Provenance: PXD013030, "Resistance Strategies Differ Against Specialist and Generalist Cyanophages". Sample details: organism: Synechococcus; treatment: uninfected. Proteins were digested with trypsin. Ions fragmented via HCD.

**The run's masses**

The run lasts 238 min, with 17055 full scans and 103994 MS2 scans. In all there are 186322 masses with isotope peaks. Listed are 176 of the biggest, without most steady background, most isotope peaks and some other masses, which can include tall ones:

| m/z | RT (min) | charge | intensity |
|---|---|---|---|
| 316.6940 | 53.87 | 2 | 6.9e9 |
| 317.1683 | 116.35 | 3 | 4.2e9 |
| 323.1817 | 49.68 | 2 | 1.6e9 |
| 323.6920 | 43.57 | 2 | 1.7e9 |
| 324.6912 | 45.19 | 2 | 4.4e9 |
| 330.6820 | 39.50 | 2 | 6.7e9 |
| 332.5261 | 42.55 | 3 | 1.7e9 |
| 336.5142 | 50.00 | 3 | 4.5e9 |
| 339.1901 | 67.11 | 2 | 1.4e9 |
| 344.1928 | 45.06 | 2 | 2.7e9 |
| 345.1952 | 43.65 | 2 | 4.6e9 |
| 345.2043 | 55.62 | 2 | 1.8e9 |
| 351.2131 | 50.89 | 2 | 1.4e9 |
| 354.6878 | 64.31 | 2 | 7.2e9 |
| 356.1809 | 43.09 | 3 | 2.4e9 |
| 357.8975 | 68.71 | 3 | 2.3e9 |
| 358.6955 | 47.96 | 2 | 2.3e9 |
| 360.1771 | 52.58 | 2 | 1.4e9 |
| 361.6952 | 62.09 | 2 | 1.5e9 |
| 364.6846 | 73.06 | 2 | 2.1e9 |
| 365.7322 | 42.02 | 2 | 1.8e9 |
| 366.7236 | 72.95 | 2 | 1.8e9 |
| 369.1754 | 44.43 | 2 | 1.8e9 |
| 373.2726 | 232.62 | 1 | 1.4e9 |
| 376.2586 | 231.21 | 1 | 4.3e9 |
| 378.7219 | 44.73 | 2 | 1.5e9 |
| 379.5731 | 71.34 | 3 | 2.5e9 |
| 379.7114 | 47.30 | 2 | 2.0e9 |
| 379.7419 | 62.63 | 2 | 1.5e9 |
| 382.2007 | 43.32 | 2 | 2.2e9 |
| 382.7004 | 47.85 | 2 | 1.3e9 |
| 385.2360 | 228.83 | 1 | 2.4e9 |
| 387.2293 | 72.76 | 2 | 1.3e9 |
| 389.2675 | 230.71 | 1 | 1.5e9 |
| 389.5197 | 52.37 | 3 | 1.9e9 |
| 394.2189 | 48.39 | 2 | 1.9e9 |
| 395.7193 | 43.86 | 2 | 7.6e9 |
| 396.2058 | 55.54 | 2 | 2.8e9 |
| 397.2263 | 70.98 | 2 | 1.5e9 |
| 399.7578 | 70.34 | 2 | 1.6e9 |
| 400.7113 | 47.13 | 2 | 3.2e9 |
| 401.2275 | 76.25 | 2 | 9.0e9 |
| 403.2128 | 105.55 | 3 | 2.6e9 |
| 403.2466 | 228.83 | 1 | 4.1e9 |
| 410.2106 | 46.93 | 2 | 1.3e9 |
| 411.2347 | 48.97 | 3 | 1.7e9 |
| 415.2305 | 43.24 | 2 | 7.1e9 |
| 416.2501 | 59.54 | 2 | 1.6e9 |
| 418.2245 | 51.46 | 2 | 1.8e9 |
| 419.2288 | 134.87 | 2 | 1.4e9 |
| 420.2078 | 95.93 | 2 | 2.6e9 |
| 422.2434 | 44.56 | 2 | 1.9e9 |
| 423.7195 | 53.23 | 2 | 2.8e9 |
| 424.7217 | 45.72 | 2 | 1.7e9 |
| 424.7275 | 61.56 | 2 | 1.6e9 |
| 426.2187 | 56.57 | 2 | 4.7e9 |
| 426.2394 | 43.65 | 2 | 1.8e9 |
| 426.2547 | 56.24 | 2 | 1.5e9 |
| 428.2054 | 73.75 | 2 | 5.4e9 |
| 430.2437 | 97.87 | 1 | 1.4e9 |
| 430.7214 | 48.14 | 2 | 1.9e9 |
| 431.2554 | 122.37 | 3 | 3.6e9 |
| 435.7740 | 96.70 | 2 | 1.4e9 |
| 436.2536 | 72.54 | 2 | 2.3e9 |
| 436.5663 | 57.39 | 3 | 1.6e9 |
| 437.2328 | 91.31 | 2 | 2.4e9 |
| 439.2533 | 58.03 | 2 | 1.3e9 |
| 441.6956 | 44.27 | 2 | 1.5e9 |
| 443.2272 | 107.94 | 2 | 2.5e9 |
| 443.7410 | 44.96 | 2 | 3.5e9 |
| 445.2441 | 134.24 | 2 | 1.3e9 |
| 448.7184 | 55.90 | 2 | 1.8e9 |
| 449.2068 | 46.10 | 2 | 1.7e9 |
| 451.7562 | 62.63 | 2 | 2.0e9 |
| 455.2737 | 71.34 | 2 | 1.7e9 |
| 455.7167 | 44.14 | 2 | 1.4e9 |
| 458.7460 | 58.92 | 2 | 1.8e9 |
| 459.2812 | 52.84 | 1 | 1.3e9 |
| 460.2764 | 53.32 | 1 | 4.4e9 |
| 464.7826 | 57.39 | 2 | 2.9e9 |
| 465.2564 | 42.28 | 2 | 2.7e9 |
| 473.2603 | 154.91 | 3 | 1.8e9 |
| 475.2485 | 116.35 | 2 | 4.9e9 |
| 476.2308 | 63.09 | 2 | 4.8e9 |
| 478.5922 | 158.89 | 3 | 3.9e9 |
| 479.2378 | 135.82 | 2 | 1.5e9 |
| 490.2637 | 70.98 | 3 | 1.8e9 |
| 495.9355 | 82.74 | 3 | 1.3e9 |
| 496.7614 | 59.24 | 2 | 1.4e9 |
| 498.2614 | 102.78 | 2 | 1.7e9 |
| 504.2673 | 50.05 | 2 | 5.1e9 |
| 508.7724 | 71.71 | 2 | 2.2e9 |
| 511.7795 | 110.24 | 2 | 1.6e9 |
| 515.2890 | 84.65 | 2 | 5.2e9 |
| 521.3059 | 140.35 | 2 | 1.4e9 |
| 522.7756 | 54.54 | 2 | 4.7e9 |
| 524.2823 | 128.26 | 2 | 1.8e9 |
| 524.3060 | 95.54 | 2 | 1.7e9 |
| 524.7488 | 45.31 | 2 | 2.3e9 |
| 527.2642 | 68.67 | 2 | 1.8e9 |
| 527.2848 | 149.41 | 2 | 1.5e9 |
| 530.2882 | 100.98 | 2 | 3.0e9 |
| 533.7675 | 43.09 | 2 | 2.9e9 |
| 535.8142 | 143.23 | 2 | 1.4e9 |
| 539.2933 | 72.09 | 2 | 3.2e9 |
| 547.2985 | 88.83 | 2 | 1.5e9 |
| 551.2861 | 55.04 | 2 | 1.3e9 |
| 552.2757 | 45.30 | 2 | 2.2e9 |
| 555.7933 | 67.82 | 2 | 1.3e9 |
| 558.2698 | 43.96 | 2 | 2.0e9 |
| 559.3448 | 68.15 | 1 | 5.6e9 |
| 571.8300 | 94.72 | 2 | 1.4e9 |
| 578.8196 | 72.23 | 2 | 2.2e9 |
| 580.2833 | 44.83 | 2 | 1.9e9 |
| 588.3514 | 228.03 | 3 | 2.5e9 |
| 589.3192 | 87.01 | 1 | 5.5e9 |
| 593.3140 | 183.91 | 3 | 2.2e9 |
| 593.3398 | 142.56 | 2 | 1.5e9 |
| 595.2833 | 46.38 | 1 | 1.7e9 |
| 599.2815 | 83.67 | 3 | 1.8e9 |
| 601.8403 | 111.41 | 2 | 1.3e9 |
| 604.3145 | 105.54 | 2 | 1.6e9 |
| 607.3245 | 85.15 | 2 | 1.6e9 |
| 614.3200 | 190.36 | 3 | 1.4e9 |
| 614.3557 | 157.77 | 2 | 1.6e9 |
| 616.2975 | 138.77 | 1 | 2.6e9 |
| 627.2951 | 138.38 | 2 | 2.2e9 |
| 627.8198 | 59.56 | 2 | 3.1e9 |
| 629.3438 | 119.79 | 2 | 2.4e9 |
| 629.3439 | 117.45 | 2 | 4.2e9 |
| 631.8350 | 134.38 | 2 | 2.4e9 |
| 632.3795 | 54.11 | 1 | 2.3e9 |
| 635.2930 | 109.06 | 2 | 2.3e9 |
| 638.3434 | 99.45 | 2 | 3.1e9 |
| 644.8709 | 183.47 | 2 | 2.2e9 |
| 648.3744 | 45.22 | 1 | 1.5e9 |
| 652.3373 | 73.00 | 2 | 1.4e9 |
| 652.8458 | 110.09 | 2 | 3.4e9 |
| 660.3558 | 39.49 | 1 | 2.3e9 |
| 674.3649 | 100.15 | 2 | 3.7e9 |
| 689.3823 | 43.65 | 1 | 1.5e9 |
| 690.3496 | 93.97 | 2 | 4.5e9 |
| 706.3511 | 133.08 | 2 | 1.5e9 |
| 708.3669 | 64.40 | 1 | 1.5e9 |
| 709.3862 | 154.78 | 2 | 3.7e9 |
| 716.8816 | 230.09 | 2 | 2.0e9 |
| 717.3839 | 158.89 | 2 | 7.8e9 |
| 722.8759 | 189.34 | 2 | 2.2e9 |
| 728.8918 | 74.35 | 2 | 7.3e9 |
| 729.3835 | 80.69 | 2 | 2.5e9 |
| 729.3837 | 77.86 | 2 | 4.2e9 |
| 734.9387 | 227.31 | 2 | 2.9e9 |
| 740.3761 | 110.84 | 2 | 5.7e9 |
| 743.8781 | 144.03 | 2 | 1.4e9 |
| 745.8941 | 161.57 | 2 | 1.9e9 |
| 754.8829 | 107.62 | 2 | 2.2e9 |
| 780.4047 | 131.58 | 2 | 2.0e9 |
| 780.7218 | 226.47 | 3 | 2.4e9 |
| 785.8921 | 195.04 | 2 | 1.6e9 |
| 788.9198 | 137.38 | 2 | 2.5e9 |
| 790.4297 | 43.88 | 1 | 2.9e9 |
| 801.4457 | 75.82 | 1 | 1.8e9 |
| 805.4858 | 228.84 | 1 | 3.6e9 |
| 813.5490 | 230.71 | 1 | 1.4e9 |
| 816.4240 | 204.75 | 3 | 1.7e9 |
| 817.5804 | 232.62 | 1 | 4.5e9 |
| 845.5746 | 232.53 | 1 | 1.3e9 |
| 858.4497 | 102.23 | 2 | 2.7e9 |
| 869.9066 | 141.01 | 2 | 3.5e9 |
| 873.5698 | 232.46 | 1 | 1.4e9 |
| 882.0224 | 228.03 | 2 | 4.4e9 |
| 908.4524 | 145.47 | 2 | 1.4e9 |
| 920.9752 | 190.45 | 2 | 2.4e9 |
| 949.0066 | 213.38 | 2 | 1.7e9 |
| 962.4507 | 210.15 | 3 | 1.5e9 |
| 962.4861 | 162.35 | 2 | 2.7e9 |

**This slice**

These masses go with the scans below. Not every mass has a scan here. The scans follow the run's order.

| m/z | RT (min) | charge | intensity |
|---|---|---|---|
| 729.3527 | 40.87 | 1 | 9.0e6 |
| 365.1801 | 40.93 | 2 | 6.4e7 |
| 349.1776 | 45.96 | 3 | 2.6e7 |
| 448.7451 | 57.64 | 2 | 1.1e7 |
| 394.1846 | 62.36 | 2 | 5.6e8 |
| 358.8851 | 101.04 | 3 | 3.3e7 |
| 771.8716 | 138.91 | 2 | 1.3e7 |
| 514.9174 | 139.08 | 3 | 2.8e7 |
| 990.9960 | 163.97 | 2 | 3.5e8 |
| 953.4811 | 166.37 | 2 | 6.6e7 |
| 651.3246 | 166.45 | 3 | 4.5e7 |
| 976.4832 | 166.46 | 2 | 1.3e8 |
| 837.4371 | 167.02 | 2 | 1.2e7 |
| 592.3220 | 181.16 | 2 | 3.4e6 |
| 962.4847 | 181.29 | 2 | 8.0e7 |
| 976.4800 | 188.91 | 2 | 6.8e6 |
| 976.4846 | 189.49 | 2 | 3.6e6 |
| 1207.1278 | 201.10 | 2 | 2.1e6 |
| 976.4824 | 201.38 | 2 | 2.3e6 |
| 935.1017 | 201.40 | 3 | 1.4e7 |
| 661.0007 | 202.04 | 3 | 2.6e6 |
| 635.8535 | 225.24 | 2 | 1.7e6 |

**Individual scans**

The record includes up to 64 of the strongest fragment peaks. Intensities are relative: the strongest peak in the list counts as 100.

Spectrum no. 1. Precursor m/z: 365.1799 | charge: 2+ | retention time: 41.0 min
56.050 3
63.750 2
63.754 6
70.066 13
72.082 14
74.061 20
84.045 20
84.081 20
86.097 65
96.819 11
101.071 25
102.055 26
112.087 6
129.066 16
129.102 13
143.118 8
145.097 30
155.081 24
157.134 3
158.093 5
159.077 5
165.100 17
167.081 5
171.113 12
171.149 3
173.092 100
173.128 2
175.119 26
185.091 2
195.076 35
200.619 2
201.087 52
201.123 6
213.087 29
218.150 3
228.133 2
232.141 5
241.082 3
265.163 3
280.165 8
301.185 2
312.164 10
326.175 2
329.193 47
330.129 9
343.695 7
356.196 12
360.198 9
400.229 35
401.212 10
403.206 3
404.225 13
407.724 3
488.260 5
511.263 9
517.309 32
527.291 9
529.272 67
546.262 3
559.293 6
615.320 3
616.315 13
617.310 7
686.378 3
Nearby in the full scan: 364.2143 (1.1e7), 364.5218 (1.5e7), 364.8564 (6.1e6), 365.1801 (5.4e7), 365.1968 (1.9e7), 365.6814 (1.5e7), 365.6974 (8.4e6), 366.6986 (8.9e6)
Peptide: AEEAPGR (0.99)
Assigned peaks:
70.066	Imm-P
84.045	Imm-E-18
102.055	Imm-E
112.087	Imm-R-17
158.093	y1-17
173.092	a2
175.119	y1
200.619	y4^2+
201.087	b2
232.141	y2
312.164	y3-17
329.193	y3
330.129	b3
400.229	y4
511.263	y5-18
529.272	y5

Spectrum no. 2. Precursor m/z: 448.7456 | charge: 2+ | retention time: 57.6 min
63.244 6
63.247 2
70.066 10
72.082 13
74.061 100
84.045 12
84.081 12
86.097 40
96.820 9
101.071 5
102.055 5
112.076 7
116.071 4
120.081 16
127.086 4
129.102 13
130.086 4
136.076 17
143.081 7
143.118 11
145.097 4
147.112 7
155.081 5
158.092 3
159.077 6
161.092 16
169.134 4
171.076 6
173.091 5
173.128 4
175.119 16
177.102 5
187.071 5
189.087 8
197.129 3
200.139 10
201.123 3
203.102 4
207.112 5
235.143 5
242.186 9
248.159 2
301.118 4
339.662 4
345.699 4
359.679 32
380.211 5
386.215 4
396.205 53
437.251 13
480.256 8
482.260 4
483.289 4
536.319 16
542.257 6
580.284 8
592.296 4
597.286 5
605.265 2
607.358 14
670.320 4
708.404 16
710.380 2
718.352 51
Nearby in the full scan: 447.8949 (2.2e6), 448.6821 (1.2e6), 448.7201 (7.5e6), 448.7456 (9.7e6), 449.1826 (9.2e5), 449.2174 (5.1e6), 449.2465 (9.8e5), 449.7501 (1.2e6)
Peptide: TSTAVYVR (0.99)
Assigned peaks:
72.082	Imm-V
74.061	a1
136.076	Imm-Y
158.092	y1-17
161.092	a2
171.076	b2-18
175.119	y1
189.087	b2
345.699	y6-18^2+
437.251	y3
536.319	y4
607.358	y5
708.404	y6

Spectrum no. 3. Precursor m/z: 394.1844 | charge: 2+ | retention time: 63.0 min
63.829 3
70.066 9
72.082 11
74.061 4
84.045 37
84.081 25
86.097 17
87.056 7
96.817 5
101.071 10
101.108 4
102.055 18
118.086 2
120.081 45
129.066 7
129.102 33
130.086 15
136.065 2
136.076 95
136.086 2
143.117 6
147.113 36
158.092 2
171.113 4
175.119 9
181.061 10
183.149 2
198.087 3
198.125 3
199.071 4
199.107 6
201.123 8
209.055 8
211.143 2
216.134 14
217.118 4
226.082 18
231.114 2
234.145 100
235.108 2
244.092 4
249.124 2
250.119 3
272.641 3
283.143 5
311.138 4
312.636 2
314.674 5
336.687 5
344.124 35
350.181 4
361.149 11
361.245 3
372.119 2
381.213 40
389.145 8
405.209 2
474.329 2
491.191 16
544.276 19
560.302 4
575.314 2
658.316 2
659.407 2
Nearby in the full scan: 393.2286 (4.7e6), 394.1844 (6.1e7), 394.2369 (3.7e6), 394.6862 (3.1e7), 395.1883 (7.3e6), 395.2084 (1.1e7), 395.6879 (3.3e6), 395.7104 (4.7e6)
Peptide: unidentified

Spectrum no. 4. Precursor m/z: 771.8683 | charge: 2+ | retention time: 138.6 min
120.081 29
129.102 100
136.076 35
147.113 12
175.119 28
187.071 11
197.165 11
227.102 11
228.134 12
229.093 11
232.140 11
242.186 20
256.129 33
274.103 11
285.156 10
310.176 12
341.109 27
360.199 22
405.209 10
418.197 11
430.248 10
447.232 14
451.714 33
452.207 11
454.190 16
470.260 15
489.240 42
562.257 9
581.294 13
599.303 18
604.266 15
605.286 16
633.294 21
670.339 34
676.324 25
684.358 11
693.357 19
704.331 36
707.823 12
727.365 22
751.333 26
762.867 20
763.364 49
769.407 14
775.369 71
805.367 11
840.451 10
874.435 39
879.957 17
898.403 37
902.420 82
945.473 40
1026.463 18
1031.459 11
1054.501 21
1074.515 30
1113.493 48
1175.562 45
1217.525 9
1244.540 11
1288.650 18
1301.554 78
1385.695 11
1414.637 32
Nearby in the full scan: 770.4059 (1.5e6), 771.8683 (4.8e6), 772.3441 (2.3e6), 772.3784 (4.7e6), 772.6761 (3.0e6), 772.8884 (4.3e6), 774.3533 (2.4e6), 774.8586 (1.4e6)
Peptide: KLGMSQFFDEQGR (0.99)
Assigned peaks:
120.081	Imm-F
175.119	y1
232.140	y2
242.186	b2
360.199	y3
430.248	b4
489.240	y4
604.266	y5
707.823	y12^2+
751.333	y6
762.867	parent-18^2+
763.364	parent-17^2+
898.403	y7
1026.463	y8
1054.501	b9
1113.493	y9
1244.540	y10
1301.554	y11
1414.637	y12

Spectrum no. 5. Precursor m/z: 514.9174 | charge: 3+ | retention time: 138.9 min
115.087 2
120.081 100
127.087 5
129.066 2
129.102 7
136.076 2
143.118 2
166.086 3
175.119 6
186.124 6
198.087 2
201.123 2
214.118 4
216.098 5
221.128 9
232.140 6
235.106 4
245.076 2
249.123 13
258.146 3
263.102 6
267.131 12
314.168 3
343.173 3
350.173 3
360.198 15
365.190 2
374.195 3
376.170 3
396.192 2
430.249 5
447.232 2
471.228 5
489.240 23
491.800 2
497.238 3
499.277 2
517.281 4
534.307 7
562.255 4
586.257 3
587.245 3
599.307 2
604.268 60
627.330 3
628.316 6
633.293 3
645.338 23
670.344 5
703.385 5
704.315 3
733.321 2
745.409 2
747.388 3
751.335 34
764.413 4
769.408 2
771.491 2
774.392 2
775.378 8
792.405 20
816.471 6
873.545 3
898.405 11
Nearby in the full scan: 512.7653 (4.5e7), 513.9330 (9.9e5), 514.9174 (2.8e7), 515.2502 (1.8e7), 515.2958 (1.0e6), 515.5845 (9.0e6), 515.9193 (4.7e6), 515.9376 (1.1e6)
Same neutral mass as scan 4, at another charge and at about the same time. The peaks in common include scan 4's b4, y1, y2, y3, y4, y5, y6 and y7.
Peptide: KLGMSQFFDEQGR (0.99)
Assigned peaks:
120.081	Imm-F
175.119	y1
198.087	internal-SQ-18
216.098	internal-SQ
232.140	y2
235.106	internal-FD-28
245.076	internal-DE
263.102	internal-FD
314.168	b6-18^2+
343.173	y3-17
360.198	y3
376.170	y6^2+
430.249	b4
471.228	y4-18
489.240	y4
517.281	b5
586.257	y5-18
587.245	y5-17
604.268	y5
627.330	b6-18
628.316	b6-17
645.338	b6
733.321	y6-18
751.335	y6
764.413	a7
774.392	b7-18
775.378	b7-17
792.405	b7
898.405	y7

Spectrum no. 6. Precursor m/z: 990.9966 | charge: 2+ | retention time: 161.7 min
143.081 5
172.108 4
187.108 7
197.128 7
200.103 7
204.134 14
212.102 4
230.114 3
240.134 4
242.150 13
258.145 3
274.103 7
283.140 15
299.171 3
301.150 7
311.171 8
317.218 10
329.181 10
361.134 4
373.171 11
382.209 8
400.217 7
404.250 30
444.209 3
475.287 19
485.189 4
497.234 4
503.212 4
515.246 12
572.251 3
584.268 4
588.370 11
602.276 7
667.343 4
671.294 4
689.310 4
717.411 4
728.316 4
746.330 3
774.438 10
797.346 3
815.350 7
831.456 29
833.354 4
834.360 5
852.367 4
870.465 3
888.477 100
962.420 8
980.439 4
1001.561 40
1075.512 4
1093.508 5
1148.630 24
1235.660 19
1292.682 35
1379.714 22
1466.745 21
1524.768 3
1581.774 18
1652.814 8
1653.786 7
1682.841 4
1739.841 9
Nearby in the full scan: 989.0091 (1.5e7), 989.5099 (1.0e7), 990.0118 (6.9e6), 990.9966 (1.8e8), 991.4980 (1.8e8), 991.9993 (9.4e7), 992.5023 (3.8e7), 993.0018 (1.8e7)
Peptide: none found

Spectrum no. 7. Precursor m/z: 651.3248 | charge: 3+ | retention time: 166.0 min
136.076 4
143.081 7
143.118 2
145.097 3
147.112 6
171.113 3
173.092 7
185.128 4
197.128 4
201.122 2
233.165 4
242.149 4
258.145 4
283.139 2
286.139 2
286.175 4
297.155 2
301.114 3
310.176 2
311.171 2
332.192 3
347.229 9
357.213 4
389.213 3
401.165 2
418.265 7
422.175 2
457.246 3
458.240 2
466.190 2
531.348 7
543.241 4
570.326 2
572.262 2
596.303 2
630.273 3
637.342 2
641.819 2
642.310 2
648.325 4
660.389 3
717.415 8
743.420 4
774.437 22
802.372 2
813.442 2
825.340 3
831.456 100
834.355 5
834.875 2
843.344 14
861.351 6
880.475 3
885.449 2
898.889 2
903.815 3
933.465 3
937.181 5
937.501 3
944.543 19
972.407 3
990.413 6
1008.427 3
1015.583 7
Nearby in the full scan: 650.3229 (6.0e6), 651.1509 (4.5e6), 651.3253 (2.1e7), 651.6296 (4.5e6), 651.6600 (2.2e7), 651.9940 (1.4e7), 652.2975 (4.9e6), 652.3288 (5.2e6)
Peptide: AAVS[+27.9949]ADSSGSFIGGGELASLK (0.45); AAVSADS[+27.9949]SGSFIGGGELASLK (0.25)
These differ only in where the modification sits.
Assigned peaks, taking the likeliest candidate:
143.081	b2
143.118	internal-AV-28
147.112	y1
171.113	internal-AV
185.128	internal-LA
201.122	y4-17^2+
242.149	b3
286.139	internal-AVS[+27.9949]
301.114	internal-GGGE
347.229	y3
401.165	internal-VS[+27.9949]AD
418.265	y4
531.348	y5
543.241	b6
630.273	b7
660.389	y6
717.415	y7
774.437	y8
813.442	y9-18
831.456	y9
843.344	b10-18
861.351	b10
944.543	y10
990.413	b11-18
1008.427	b11

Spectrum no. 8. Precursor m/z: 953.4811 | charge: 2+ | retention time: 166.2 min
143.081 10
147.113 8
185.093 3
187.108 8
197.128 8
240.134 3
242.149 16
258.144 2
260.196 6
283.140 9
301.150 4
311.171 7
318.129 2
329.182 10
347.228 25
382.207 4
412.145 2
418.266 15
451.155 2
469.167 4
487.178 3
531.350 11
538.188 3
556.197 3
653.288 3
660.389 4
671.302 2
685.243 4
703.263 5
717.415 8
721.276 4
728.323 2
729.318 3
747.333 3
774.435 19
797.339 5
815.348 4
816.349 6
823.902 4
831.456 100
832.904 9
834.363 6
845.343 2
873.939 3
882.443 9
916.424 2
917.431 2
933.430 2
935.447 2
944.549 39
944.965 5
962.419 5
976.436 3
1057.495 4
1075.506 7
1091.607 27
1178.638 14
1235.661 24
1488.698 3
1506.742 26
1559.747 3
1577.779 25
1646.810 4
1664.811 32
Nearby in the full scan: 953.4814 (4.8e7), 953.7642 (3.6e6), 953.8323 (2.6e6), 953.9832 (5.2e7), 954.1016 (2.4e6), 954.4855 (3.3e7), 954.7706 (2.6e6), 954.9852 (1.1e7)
Peptide: AAVSAD[-18.0106]SSGSFIGGGELASLK (0.40); AAVSADSS[-18.0106]GSFIGGGELASLK (0.25); AAVSADS[-18.0106]SGSFIGGGELASLK (0.20)
These differ only in where the modification sits.
Assigned peaks, taking the likeliest candidate:
143.081	b2
147.113	y1
187.108	internal-VS
240.134	internal-AVS-18
242.149	b3
258.144	internal-AVS
260.196	y2
311.171	b4-18
329.182	b4
347.228	y3
382.207	b5-18
418.266	y4
531.350	y5
653.288	b8-18
660.389	y6
671.302	b8
717.415	y7
728.323	b9
774.435	y8
797.339	b10-18
815.348	b10
823.902	y18-18^2+
831.456	y9
832.904	y18^2+
882.443	y19^2+
944.549	y10
944.965	parent-17^2+
962.419	b11
1057.495	b12-18
1075.506	b12
1091.607	y11
1178.638	y12
1235.661	y13
1488.698	b17
1506.742	y16
1577.779	y17
1646.810	y18-18
1664.811	y18

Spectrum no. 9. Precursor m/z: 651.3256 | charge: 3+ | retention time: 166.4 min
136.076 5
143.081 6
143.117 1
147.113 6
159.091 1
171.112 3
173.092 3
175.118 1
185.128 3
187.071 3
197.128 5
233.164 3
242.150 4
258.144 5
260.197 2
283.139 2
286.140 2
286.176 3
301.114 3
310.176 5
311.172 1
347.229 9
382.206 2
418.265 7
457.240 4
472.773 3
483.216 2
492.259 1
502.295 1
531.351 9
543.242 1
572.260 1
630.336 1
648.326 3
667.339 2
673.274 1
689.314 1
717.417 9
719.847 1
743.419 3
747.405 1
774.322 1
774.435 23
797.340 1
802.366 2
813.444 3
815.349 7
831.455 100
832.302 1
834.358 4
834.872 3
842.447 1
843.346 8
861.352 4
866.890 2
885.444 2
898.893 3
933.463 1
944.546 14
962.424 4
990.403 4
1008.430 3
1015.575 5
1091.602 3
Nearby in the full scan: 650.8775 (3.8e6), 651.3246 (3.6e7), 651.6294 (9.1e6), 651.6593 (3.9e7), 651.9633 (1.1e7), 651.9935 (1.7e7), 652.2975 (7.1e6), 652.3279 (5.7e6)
Peptide: AAVSADSSGS[+27.9949]FIGGGELASLK (0.25); AAVSADS[+27.9949]SGSFIGGGELASLK (0.25); AAVSADSS[+27.9949]GSFIGGGELASLK (0.25); AAVS[+27.9949]ADSSGSFIGGGELASLK (0.10)
These differ only in where the modification sits.
Assigned peaks, taking the likeliest candidate:
143.081	b2
143.117	internal-AV-28
147.113	y1
171.112	internal-AV
185.128	internal-LA
187.071	internal-AD
242.150	b3
258.144	internal-AVS
260.197	y2
301.114	internal-GGGE
311.172	b4-18
347.229	y3
382.206	b5-18
418.265	y4
472.773	y10^2+
531.351	y5
667.339	y14-17^2+
689.314	b8
717.417	y7
774.435	y8
813.444	y9-18
831.455	y9
843.346	b10-18
861.352	b10
944.546	y10
990.403	b11-18
1008.430	b11
1091.602	y11

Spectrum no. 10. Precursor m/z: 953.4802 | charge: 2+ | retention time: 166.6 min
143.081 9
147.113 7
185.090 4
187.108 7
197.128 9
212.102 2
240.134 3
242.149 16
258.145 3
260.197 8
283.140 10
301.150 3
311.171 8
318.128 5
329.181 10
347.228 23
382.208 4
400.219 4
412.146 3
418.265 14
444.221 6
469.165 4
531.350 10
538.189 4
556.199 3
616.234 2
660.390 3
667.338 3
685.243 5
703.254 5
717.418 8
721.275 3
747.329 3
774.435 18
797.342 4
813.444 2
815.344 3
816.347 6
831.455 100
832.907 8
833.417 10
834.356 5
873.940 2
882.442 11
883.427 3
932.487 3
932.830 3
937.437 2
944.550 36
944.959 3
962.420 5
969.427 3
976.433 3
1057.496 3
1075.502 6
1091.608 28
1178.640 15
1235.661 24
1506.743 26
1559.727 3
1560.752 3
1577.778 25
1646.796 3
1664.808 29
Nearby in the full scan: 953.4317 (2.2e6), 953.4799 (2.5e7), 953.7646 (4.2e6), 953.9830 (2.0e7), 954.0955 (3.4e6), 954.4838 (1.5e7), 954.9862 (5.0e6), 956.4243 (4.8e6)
Peptide: AAVSAD[-18.0106]SSGSFIGGGELASLK (0.40); AAVSADSS[-18.0106]GSFIGGGELASLK (0.25); AAVSADS[-18.0106]SGSFIGGGELASLK (0.20)
These differ only in where the modification sits.
Assigned peaks, taking the likeliest candidate:
143.081	b2
147.113	y1
187.108	internal-VS
240.134	internal-AVS-18
242.149	b3
258.145	internal-AVS
260.197	y2
311.171	b4-18
329.181	b4
347.228	y3
382.208	b5-18
400.219	b5
418.265	y4
531.350	y5
660.390	y6
717.418	y7
774.435	y8
797.342	b10-18
813.444	y9-18
815.344	b10
831.455	y9
832.907	y18^2+
882.442	y19^2+
944.959	parent-17^2+
962.420	b11
1057.496	b12-18
1075.502	b12
1091.608	y11
1178.640	y12
1235.661	y13
1506.743	y16
1559.727	b18
1560.752	y17-17
1577.778	y17
1664.808	y18

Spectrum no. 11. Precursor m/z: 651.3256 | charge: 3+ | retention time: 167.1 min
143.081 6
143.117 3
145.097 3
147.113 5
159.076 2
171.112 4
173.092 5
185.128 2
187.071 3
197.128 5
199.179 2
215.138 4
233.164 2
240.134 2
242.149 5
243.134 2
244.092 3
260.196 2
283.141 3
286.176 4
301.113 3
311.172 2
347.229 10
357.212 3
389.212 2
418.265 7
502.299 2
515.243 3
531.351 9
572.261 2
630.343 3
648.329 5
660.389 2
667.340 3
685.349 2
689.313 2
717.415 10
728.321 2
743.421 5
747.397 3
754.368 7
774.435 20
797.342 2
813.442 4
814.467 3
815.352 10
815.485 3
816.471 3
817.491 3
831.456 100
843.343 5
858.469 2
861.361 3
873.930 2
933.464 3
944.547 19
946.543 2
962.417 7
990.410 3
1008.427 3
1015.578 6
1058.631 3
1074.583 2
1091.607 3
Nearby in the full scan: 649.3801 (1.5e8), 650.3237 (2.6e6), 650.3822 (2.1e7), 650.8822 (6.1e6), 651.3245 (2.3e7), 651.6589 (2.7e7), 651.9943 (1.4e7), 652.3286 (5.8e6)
Peptide: AAVSADSSGS[+27.9949]FIGGGELASLK (0.85)
Assigned peaks:
143.081	b2
143.117	internal-AV-28
147.113	y1
159.076	internal-SA
171.112	internal-AV
185.128	internal-LA
187.071	internal-AD
215.138	internal-EL-28
242.149	b3
243.134	internal-EL
244.092	internal-GGE
260.196	y2
301.113	internal-GGGE
311.172	b4-18
347.229	y3
418.265	y4
515.243	b6
531.351	y5
660.389	y6
667.340	y14-17^2+
689.313	b8
717.415	y7
728.321	b9-18
774.435	y8
813.442	y9-18
831.456	y9
843.343	b10-18
861.361	b10
944.547	y10
990.410	b11-18
1008.427	b11
1074.583	y11-17
1091.607	y11

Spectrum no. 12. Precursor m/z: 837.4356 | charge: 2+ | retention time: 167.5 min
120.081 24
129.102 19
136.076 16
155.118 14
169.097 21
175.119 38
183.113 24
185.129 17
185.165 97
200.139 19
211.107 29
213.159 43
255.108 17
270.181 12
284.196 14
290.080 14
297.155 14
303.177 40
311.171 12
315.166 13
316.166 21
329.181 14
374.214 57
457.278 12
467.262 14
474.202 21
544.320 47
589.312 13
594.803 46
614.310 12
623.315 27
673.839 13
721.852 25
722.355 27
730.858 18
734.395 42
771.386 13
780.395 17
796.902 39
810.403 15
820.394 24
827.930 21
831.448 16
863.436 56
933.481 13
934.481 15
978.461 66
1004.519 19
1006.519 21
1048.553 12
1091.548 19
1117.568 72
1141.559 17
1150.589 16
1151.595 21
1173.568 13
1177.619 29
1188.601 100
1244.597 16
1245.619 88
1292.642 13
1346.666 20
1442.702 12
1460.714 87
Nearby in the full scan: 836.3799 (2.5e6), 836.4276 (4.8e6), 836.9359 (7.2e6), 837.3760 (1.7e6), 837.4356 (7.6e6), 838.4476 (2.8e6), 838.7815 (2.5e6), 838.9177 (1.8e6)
Peptide: no confident match

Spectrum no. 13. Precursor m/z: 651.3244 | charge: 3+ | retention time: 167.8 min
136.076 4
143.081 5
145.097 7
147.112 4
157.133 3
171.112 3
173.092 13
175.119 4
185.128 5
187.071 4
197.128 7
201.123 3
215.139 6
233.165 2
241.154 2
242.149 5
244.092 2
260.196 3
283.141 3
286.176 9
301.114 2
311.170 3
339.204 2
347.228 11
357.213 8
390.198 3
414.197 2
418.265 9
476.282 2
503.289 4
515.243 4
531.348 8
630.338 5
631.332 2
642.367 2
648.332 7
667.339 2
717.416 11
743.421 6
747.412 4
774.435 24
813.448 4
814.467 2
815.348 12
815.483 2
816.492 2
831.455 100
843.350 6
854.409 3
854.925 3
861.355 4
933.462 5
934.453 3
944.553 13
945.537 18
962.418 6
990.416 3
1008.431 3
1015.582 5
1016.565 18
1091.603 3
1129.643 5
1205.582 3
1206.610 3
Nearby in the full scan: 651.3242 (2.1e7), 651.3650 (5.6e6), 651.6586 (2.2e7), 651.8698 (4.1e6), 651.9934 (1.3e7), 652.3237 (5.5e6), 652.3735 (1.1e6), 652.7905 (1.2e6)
Peptide: AAVSADSS[+27.9949]GSFIGGGELASLK (0.30); AAVSADS[+27.9949]SGSFIGGGELASLK (0.30); AAVSADSSGS[+27.9949]FIGGGELASLK (0.30)
These differ only in where the modification sits.
Assigned peaks, taking the likeliest candidate:
143.081	b2
147.112	y1
157.133	internal-LA-28
171.112	internal-AV
185.128	internal-LA
187.071	internal-AD
201.123	y4-17^2+
242.149	b3
244.092	internal-GGE
260.196	y2
301.114	internal-GGGE
311.170	b4-18
347.228	y3
418.265	y4
515.243	b6
531.348	y5
667.339	y14-17^2+
717.416	y7
774.435	y8
813.448	y9-18
831.455	y9
843.350	b10-18
861.355	b10
990.416	b11-18
1008.431	b11
1091.603	y11

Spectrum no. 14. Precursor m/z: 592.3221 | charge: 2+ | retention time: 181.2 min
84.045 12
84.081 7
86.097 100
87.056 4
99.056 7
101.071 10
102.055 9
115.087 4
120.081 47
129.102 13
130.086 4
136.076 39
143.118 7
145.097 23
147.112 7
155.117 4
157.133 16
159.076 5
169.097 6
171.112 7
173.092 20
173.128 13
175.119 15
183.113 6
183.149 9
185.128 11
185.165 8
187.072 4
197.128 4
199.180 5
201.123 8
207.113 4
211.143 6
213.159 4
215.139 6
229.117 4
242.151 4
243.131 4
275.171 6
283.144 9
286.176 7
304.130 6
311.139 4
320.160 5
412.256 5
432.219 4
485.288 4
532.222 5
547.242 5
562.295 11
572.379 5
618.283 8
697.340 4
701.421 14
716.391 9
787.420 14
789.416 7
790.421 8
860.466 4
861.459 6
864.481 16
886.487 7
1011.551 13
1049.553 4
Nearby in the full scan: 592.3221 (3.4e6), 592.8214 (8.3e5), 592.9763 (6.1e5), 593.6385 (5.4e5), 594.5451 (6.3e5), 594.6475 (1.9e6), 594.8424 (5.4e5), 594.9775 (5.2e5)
Peptide: TAFYEALLGAK (0.99)
Assigned peaks:
84.045	Imm-E-18
84.081	Imm-K-17
86.097	Imm-L/I
102.055	Imm-E
120.081	Imm-F
129.102	y1-18
130.086	y1-17
136.076	Imm-Y
143.118	internal-LG-28
145.097	a2
147.112	y1
157.133	internal-AL-28
171.112	internal-LG
173.092	b2
185.128	internal-AL
201.123	y2-17
242.151	internal-LGA
275.171	y3
283.144	internal-FY-28
311.139	internal-FY
320.160	b3
572.379	y6
701.421	y7
864.481	y8
1011.551	y9

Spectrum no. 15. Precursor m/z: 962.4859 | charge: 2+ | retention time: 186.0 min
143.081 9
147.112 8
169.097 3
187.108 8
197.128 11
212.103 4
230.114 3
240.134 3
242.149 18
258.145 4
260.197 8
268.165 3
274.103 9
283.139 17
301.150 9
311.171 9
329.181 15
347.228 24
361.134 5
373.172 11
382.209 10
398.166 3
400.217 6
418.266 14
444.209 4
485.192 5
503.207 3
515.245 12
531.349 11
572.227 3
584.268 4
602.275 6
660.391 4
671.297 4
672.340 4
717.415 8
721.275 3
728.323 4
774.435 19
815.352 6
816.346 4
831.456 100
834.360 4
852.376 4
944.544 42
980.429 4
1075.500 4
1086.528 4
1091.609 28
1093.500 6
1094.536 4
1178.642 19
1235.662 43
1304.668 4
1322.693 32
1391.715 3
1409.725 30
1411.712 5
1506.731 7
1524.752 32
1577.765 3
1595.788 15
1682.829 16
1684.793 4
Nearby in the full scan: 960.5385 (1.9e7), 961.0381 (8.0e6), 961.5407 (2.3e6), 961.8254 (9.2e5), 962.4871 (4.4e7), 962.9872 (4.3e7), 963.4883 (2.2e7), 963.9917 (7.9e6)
Relative to scan 11, the neutral mass is about 28.00 Da lighter. Shared peaks include scan 11's y4, y5, y6, y7, y8, y9, y10 and y11. Shifted by that mass: scan 11's b11 to 980.429.
Peptide: AAVSADSSGSFIGGGELASLK (0.99)
Assigned peaks:
143.081	b2
147.112	y1
169.097	internal-VS-18
187.108	internal-VS
240.134	internal-AVS-18
242.149	b3
258.145	internal-AVS
260.197	y2
274.103	internal-SAD
311.171	b4-18
329.181	b4
347.228	y3
361.134	internal-SADS
373.172	internal-VSAD
382.209	b5-18
400.217	b5
418.266	y4
515.245	b6
531.349	y5
584.268	b7-18
602.275	b7
660.391	y6
671.297	b8-18
717.415	y7
728.323	b9-18
774.435	y8
815.352	b10-18
831.456	y9
944.544	y10
980.429	b11
1075.500	b12-18
1091.609	y11
1178.642	y12
1235.662	y13
1322.693	y14
1391.715	y15-18
1409.725	y15
1524.752	y16
1595.788	y17
1682.829	y18

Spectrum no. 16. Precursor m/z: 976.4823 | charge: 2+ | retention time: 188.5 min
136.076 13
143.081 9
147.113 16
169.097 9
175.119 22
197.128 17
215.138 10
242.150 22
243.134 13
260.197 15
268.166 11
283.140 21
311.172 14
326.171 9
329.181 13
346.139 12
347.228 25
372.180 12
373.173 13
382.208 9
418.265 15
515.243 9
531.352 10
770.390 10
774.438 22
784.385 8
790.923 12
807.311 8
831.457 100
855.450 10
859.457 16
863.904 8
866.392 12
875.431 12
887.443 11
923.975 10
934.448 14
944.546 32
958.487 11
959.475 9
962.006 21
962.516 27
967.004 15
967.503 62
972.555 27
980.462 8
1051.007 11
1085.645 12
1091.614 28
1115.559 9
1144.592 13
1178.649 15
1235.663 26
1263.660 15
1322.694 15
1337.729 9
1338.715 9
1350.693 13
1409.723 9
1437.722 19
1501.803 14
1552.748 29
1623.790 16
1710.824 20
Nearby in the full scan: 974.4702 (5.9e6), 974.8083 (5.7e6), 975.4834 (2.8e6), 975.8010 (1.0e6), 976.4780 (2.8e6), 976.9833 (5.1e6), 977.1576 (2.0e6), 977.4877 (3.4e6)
Peptide: AAVSADS[+27.9949]SGSFIGGGELASLK (0.45); AAVSADSS[+27.9949]GSFIGGGELASLK (0.40)
These differ only in where the modification sits.
Assigned peaks, taking the likeliest candidate:
143.081	b2
147.113	y1
215.138	internal-EL-28
242.150	b3
243.134	internal-EL
260.197	y2
311.172	b4-18
329.181	b4
347.228	y3
373.173	internal-VSAD
382.208	b5-18
418.265	y4
515.243	b6
531.352	y5
774.438	y8
831.457	y9
944.546	y10
1091.614	y11
1178.649	y12
1235.663	y13
1322.694	y14
1437.722	y15
1552.748	y16
1623.790	y17
1710.824	y18

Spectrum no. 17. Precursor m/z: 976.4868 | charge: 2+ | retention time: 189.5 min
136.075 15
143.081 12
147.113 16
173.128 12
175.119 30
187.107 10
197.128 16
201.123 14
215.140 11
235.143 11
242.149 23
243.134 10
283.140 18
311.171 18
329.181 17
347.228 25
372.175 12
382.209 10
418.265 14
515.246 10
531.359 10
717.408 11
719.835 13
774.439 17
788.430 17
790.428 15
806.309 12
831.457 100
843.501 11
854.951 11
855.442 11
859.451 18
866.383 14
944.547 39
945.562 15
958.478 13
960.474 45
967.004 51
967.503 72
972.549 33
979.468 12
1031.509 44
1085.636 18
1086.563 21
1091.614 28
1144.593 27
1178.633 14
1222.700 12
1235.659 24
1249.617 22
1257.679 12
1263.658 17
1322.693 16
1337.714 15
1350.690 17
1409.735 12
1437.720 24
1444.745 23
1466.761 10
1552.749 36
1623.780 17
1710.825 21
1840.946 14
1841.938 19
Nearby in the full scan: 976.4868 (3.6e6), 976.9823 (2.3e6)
Peptide: AAVSADS[+27.9949]SGSFIGGGELASLK (0.45); AAVSADSS[+27.9949]GSFIGGGELASLK (0.40)
These differ only in where the modification sits.
Assigned peaks, taking the likeliest candidate:
143.081	b2
147.113	y1
242.149	b3
311.171	b4-18
329.181	b4
347.228	y3
382.209	b5-18
418.265	y4
515.246	b6
717.408	y7
774.439	y8
831.457	y9
944.547	y10
1091.614	y11
1178.633	y12
1235.659	y13
1322.693	y14
1437.720	y15
1552.749	y16
1623.780	y17
1710.825	y18

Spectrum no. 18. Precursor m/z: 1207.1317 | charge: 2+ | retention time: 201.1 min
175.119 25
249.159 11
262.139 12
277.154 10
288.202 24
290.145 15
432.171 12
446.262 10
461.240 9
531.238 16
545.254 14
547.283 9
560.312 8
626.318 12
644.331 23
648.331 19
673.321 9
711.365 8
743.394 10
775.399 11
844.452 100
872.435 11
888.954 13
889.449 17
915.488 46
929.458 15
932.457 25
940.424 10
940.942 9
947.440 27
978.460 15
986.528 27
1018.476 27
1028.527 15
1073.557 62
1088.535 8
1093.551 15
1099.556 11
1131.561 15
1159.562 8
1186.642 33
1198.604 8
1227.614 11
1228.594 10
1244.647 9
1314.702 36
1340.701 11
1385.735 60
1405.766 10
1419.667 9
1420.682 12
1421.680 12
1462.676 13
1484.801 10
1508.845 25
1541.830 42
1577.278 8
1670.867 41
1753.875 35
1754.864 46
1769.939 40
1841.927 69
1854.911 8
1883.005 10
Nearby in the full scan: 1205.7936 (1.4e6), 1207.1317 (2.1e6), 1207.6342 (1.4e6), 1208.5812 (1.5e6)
Peptide: VDGSTAIVEGVAQLSAAPVTGSDLR (0.99)
Assigned peaks:
175.119	y1
288.202	y2
531.238	b6
547.283	y5
626.318	b7-18
644.331	b7
648.331	y6
743.394	b8
844.452	y8
872.435	b9
915.488	y9
929.458	b10
986.528	y10
1028.527	b11
1073.557	y11
1099.556	b12
1186.642	y12
1227.614	b13
1314.702	y13
1340.701	b14
1385.735	y14
1484.801	y15
1541.830	y16
1670.867	y17
1769.939	y18
1883.005	y19

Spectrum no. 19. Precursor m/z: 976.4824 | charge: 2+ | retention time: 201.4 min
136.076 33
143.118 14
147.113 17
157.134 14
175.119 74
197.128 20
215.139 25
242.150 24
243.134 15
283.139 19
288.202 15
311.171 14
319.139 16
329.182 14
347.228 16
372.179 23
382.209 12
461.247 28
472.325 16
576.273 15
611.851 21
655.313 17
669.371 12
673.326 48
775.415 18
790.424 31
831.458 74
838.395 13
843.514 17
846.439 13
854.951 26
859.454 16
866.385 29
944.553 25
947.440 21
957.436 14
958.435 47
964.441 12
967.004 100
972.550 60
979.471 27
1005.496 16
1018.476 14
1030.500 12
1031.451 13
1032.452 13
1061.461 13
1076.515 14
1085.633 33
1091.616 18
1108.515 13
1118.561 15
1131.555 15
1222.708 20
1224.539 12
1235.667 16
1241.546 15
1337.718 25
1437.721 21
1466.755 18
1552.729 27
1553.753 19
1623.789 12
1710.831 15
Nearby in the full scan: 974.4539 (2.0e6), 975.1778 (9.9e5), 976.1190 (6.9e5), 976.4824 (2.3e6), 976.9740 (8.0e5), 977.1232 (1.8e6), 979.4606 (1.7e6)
Peptide: AAVSADS[+27.9949]SGSFIGGGELASLK (0.45); AAVSADSS[+27.9949]GSFIGGGELASLK (0.45)
These differ only in where the modification sits.
Assigned peaks, taking the likeliest candidate:
147.113	y1
242.150	b3
311.171	b4-18
329.182	b4
347.228	y3
382.209	b5-18
831.458	y9
944.553	y10
1091.616	y11
1235.667	y13
1437.721	y15
1552.729	y16
1623.789	y17
1710.831	y18

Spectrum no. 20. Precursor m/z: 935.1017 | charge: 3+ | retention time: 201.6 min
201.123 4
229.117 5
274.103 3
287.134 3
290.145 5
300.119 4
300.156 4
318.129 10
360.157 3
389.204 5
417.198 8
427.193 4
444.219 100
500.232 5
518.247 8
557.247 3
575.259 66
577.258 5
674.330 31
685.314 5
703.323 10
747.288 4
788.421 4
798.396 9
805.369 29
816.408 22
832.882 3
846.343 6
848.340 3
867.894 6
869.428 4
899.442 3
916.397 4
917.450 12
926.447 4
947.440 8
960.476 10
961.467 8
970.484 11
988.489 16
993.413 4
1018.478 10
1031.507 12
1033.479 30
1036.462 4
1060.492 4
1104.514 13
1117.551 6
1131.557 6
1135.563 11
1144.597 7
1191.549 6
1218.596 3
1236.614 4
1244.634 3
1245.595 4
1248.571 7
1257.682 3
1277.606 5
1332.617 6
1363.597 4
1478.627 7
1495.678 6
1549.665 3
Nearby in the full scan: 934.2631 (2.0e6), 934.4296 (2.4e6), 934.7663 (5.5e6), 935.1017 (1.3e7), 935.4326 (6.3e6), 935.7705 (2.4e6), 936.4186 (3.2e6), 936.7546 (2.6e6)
Peptide: not identified

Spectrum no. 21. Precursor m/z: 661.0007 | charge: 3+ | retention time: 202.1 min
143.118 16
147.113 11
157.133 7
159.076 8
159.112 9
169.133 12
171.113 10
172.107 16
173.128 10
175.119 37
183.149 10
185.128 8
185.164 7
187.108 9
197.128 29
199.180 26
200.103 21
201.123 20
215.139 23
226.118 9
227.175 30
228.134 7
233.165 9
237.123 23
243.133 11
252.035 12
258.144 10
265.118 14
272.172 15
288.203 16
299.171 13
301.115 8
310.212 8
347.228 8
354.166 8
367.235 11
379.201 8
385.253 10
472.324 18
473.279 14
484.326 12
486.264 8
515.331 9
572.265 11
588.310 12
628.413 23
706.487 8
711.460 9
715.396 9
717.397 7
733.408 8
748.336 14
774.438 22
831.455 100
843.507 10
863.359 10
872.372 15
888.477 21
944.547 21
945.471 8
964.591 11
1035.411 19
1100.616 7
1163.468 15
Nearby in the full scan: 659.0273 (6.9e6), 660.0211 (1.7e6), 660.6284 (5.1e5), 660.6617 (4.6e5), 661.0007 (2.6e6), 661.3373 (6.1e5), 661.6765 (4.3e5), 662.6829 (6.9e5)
Peptide: unassigned

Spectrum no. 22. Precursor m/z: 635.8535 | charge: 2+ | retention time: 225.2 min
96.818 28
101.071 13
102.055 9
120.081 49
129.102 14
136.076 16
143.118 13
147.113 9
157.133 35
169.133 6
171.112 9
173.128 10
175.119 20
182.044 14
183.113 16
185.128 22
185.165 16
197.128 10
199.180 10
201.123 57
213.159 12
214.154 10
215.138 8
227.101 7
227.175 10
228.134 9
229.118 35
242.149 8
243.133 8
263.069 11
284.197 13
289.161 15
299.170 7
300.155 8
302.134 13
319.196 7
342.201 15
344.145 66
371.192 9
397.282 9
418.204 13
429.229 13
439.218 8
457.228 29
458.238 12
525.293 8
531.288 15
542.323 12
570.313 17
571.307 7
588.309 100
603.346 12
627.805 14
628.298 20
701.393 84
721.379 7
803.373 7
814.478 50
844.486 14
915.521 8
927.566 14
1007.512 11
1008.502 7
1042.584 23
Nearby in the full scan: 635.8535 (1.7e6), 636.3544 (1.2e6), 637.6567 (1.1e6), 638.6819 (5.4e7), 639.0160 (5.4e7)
Peptide: N[+0.9840]LDLLLGLENR (0.99)
Assigned peaks:
102.055	Imm-E
143.118	internal-LG-28
171.112	internal-LG
175.119	y1
199.180	internal-LL-28
201.123	a2
215.138	internal-LE-28
227.175	internal-LL
229.118	b2
243.133	internal-LE
284.197	internal-LLG
289.161	y2
300.155	internal-GLE
342.201	internal-LDL
344.145	b3
397.282	internal-LLLG
418.204	y3
439.218	b4-18
457.228	b4
531.288	y4
570.313	b5
588.309	y5
701.393	y6
814.478	y7
927.566	y8
1042.584	y9

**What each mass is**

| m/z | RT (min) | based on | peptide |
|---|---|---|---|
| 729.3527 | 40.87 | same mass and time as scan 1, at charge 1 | AEEAPGR |
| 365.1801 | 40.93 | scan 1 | AEEAPGR |
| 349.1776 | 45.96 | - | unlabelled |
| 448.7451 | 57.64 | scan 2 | TSTAVYVR |
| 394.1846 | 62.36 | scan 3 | unlabelled |
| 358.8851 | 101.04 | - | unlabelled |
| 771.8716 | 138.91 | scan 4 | KLGMSQFFDEQGR |
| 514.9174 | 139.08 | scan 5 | KLGMSQFFDEQGR |
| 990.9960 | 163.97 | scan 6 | unlabelled |
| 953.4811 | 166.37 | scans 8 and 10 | AAVSAD[-18.0106]SSGSFIGGGELASLK (site uncertain) |
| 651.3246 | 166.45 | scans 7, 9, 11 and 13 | AAVSADSSGS[+27.9949]FIGGGELASLK |
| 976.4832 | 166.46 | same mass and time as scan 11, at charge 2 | AAVSADSSGS[+27.9949]FIGGGELASLK |
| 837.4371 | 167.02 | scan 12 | unlabelled |
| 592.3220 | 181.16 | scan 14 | TAFYEALLGAK |
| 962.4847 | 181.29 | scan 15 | AAVSADSSGSFIGGGELASLK |
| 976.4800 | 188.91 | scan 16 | AAVSADS[+27.9949]SGSFIGGGELASLK (site uncertain) |
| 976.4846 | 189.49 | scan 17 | AAVSADS[+27.9949]SGSFIGGGELASLK (site uncertain) |
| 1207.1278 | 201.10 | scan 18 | VDGSTAIVEGVAQLSAAPVTGSDLR |
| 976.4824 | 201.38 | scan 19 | AAVSADS[+27.9949]SGSFIGGGELASLK (site uncertain) |
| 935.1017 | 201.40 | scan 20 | unlabelled |
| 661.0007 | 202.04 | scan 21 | unlabelled |
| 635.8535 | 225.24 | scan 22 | N[+0.9840]LDLLLGLENR |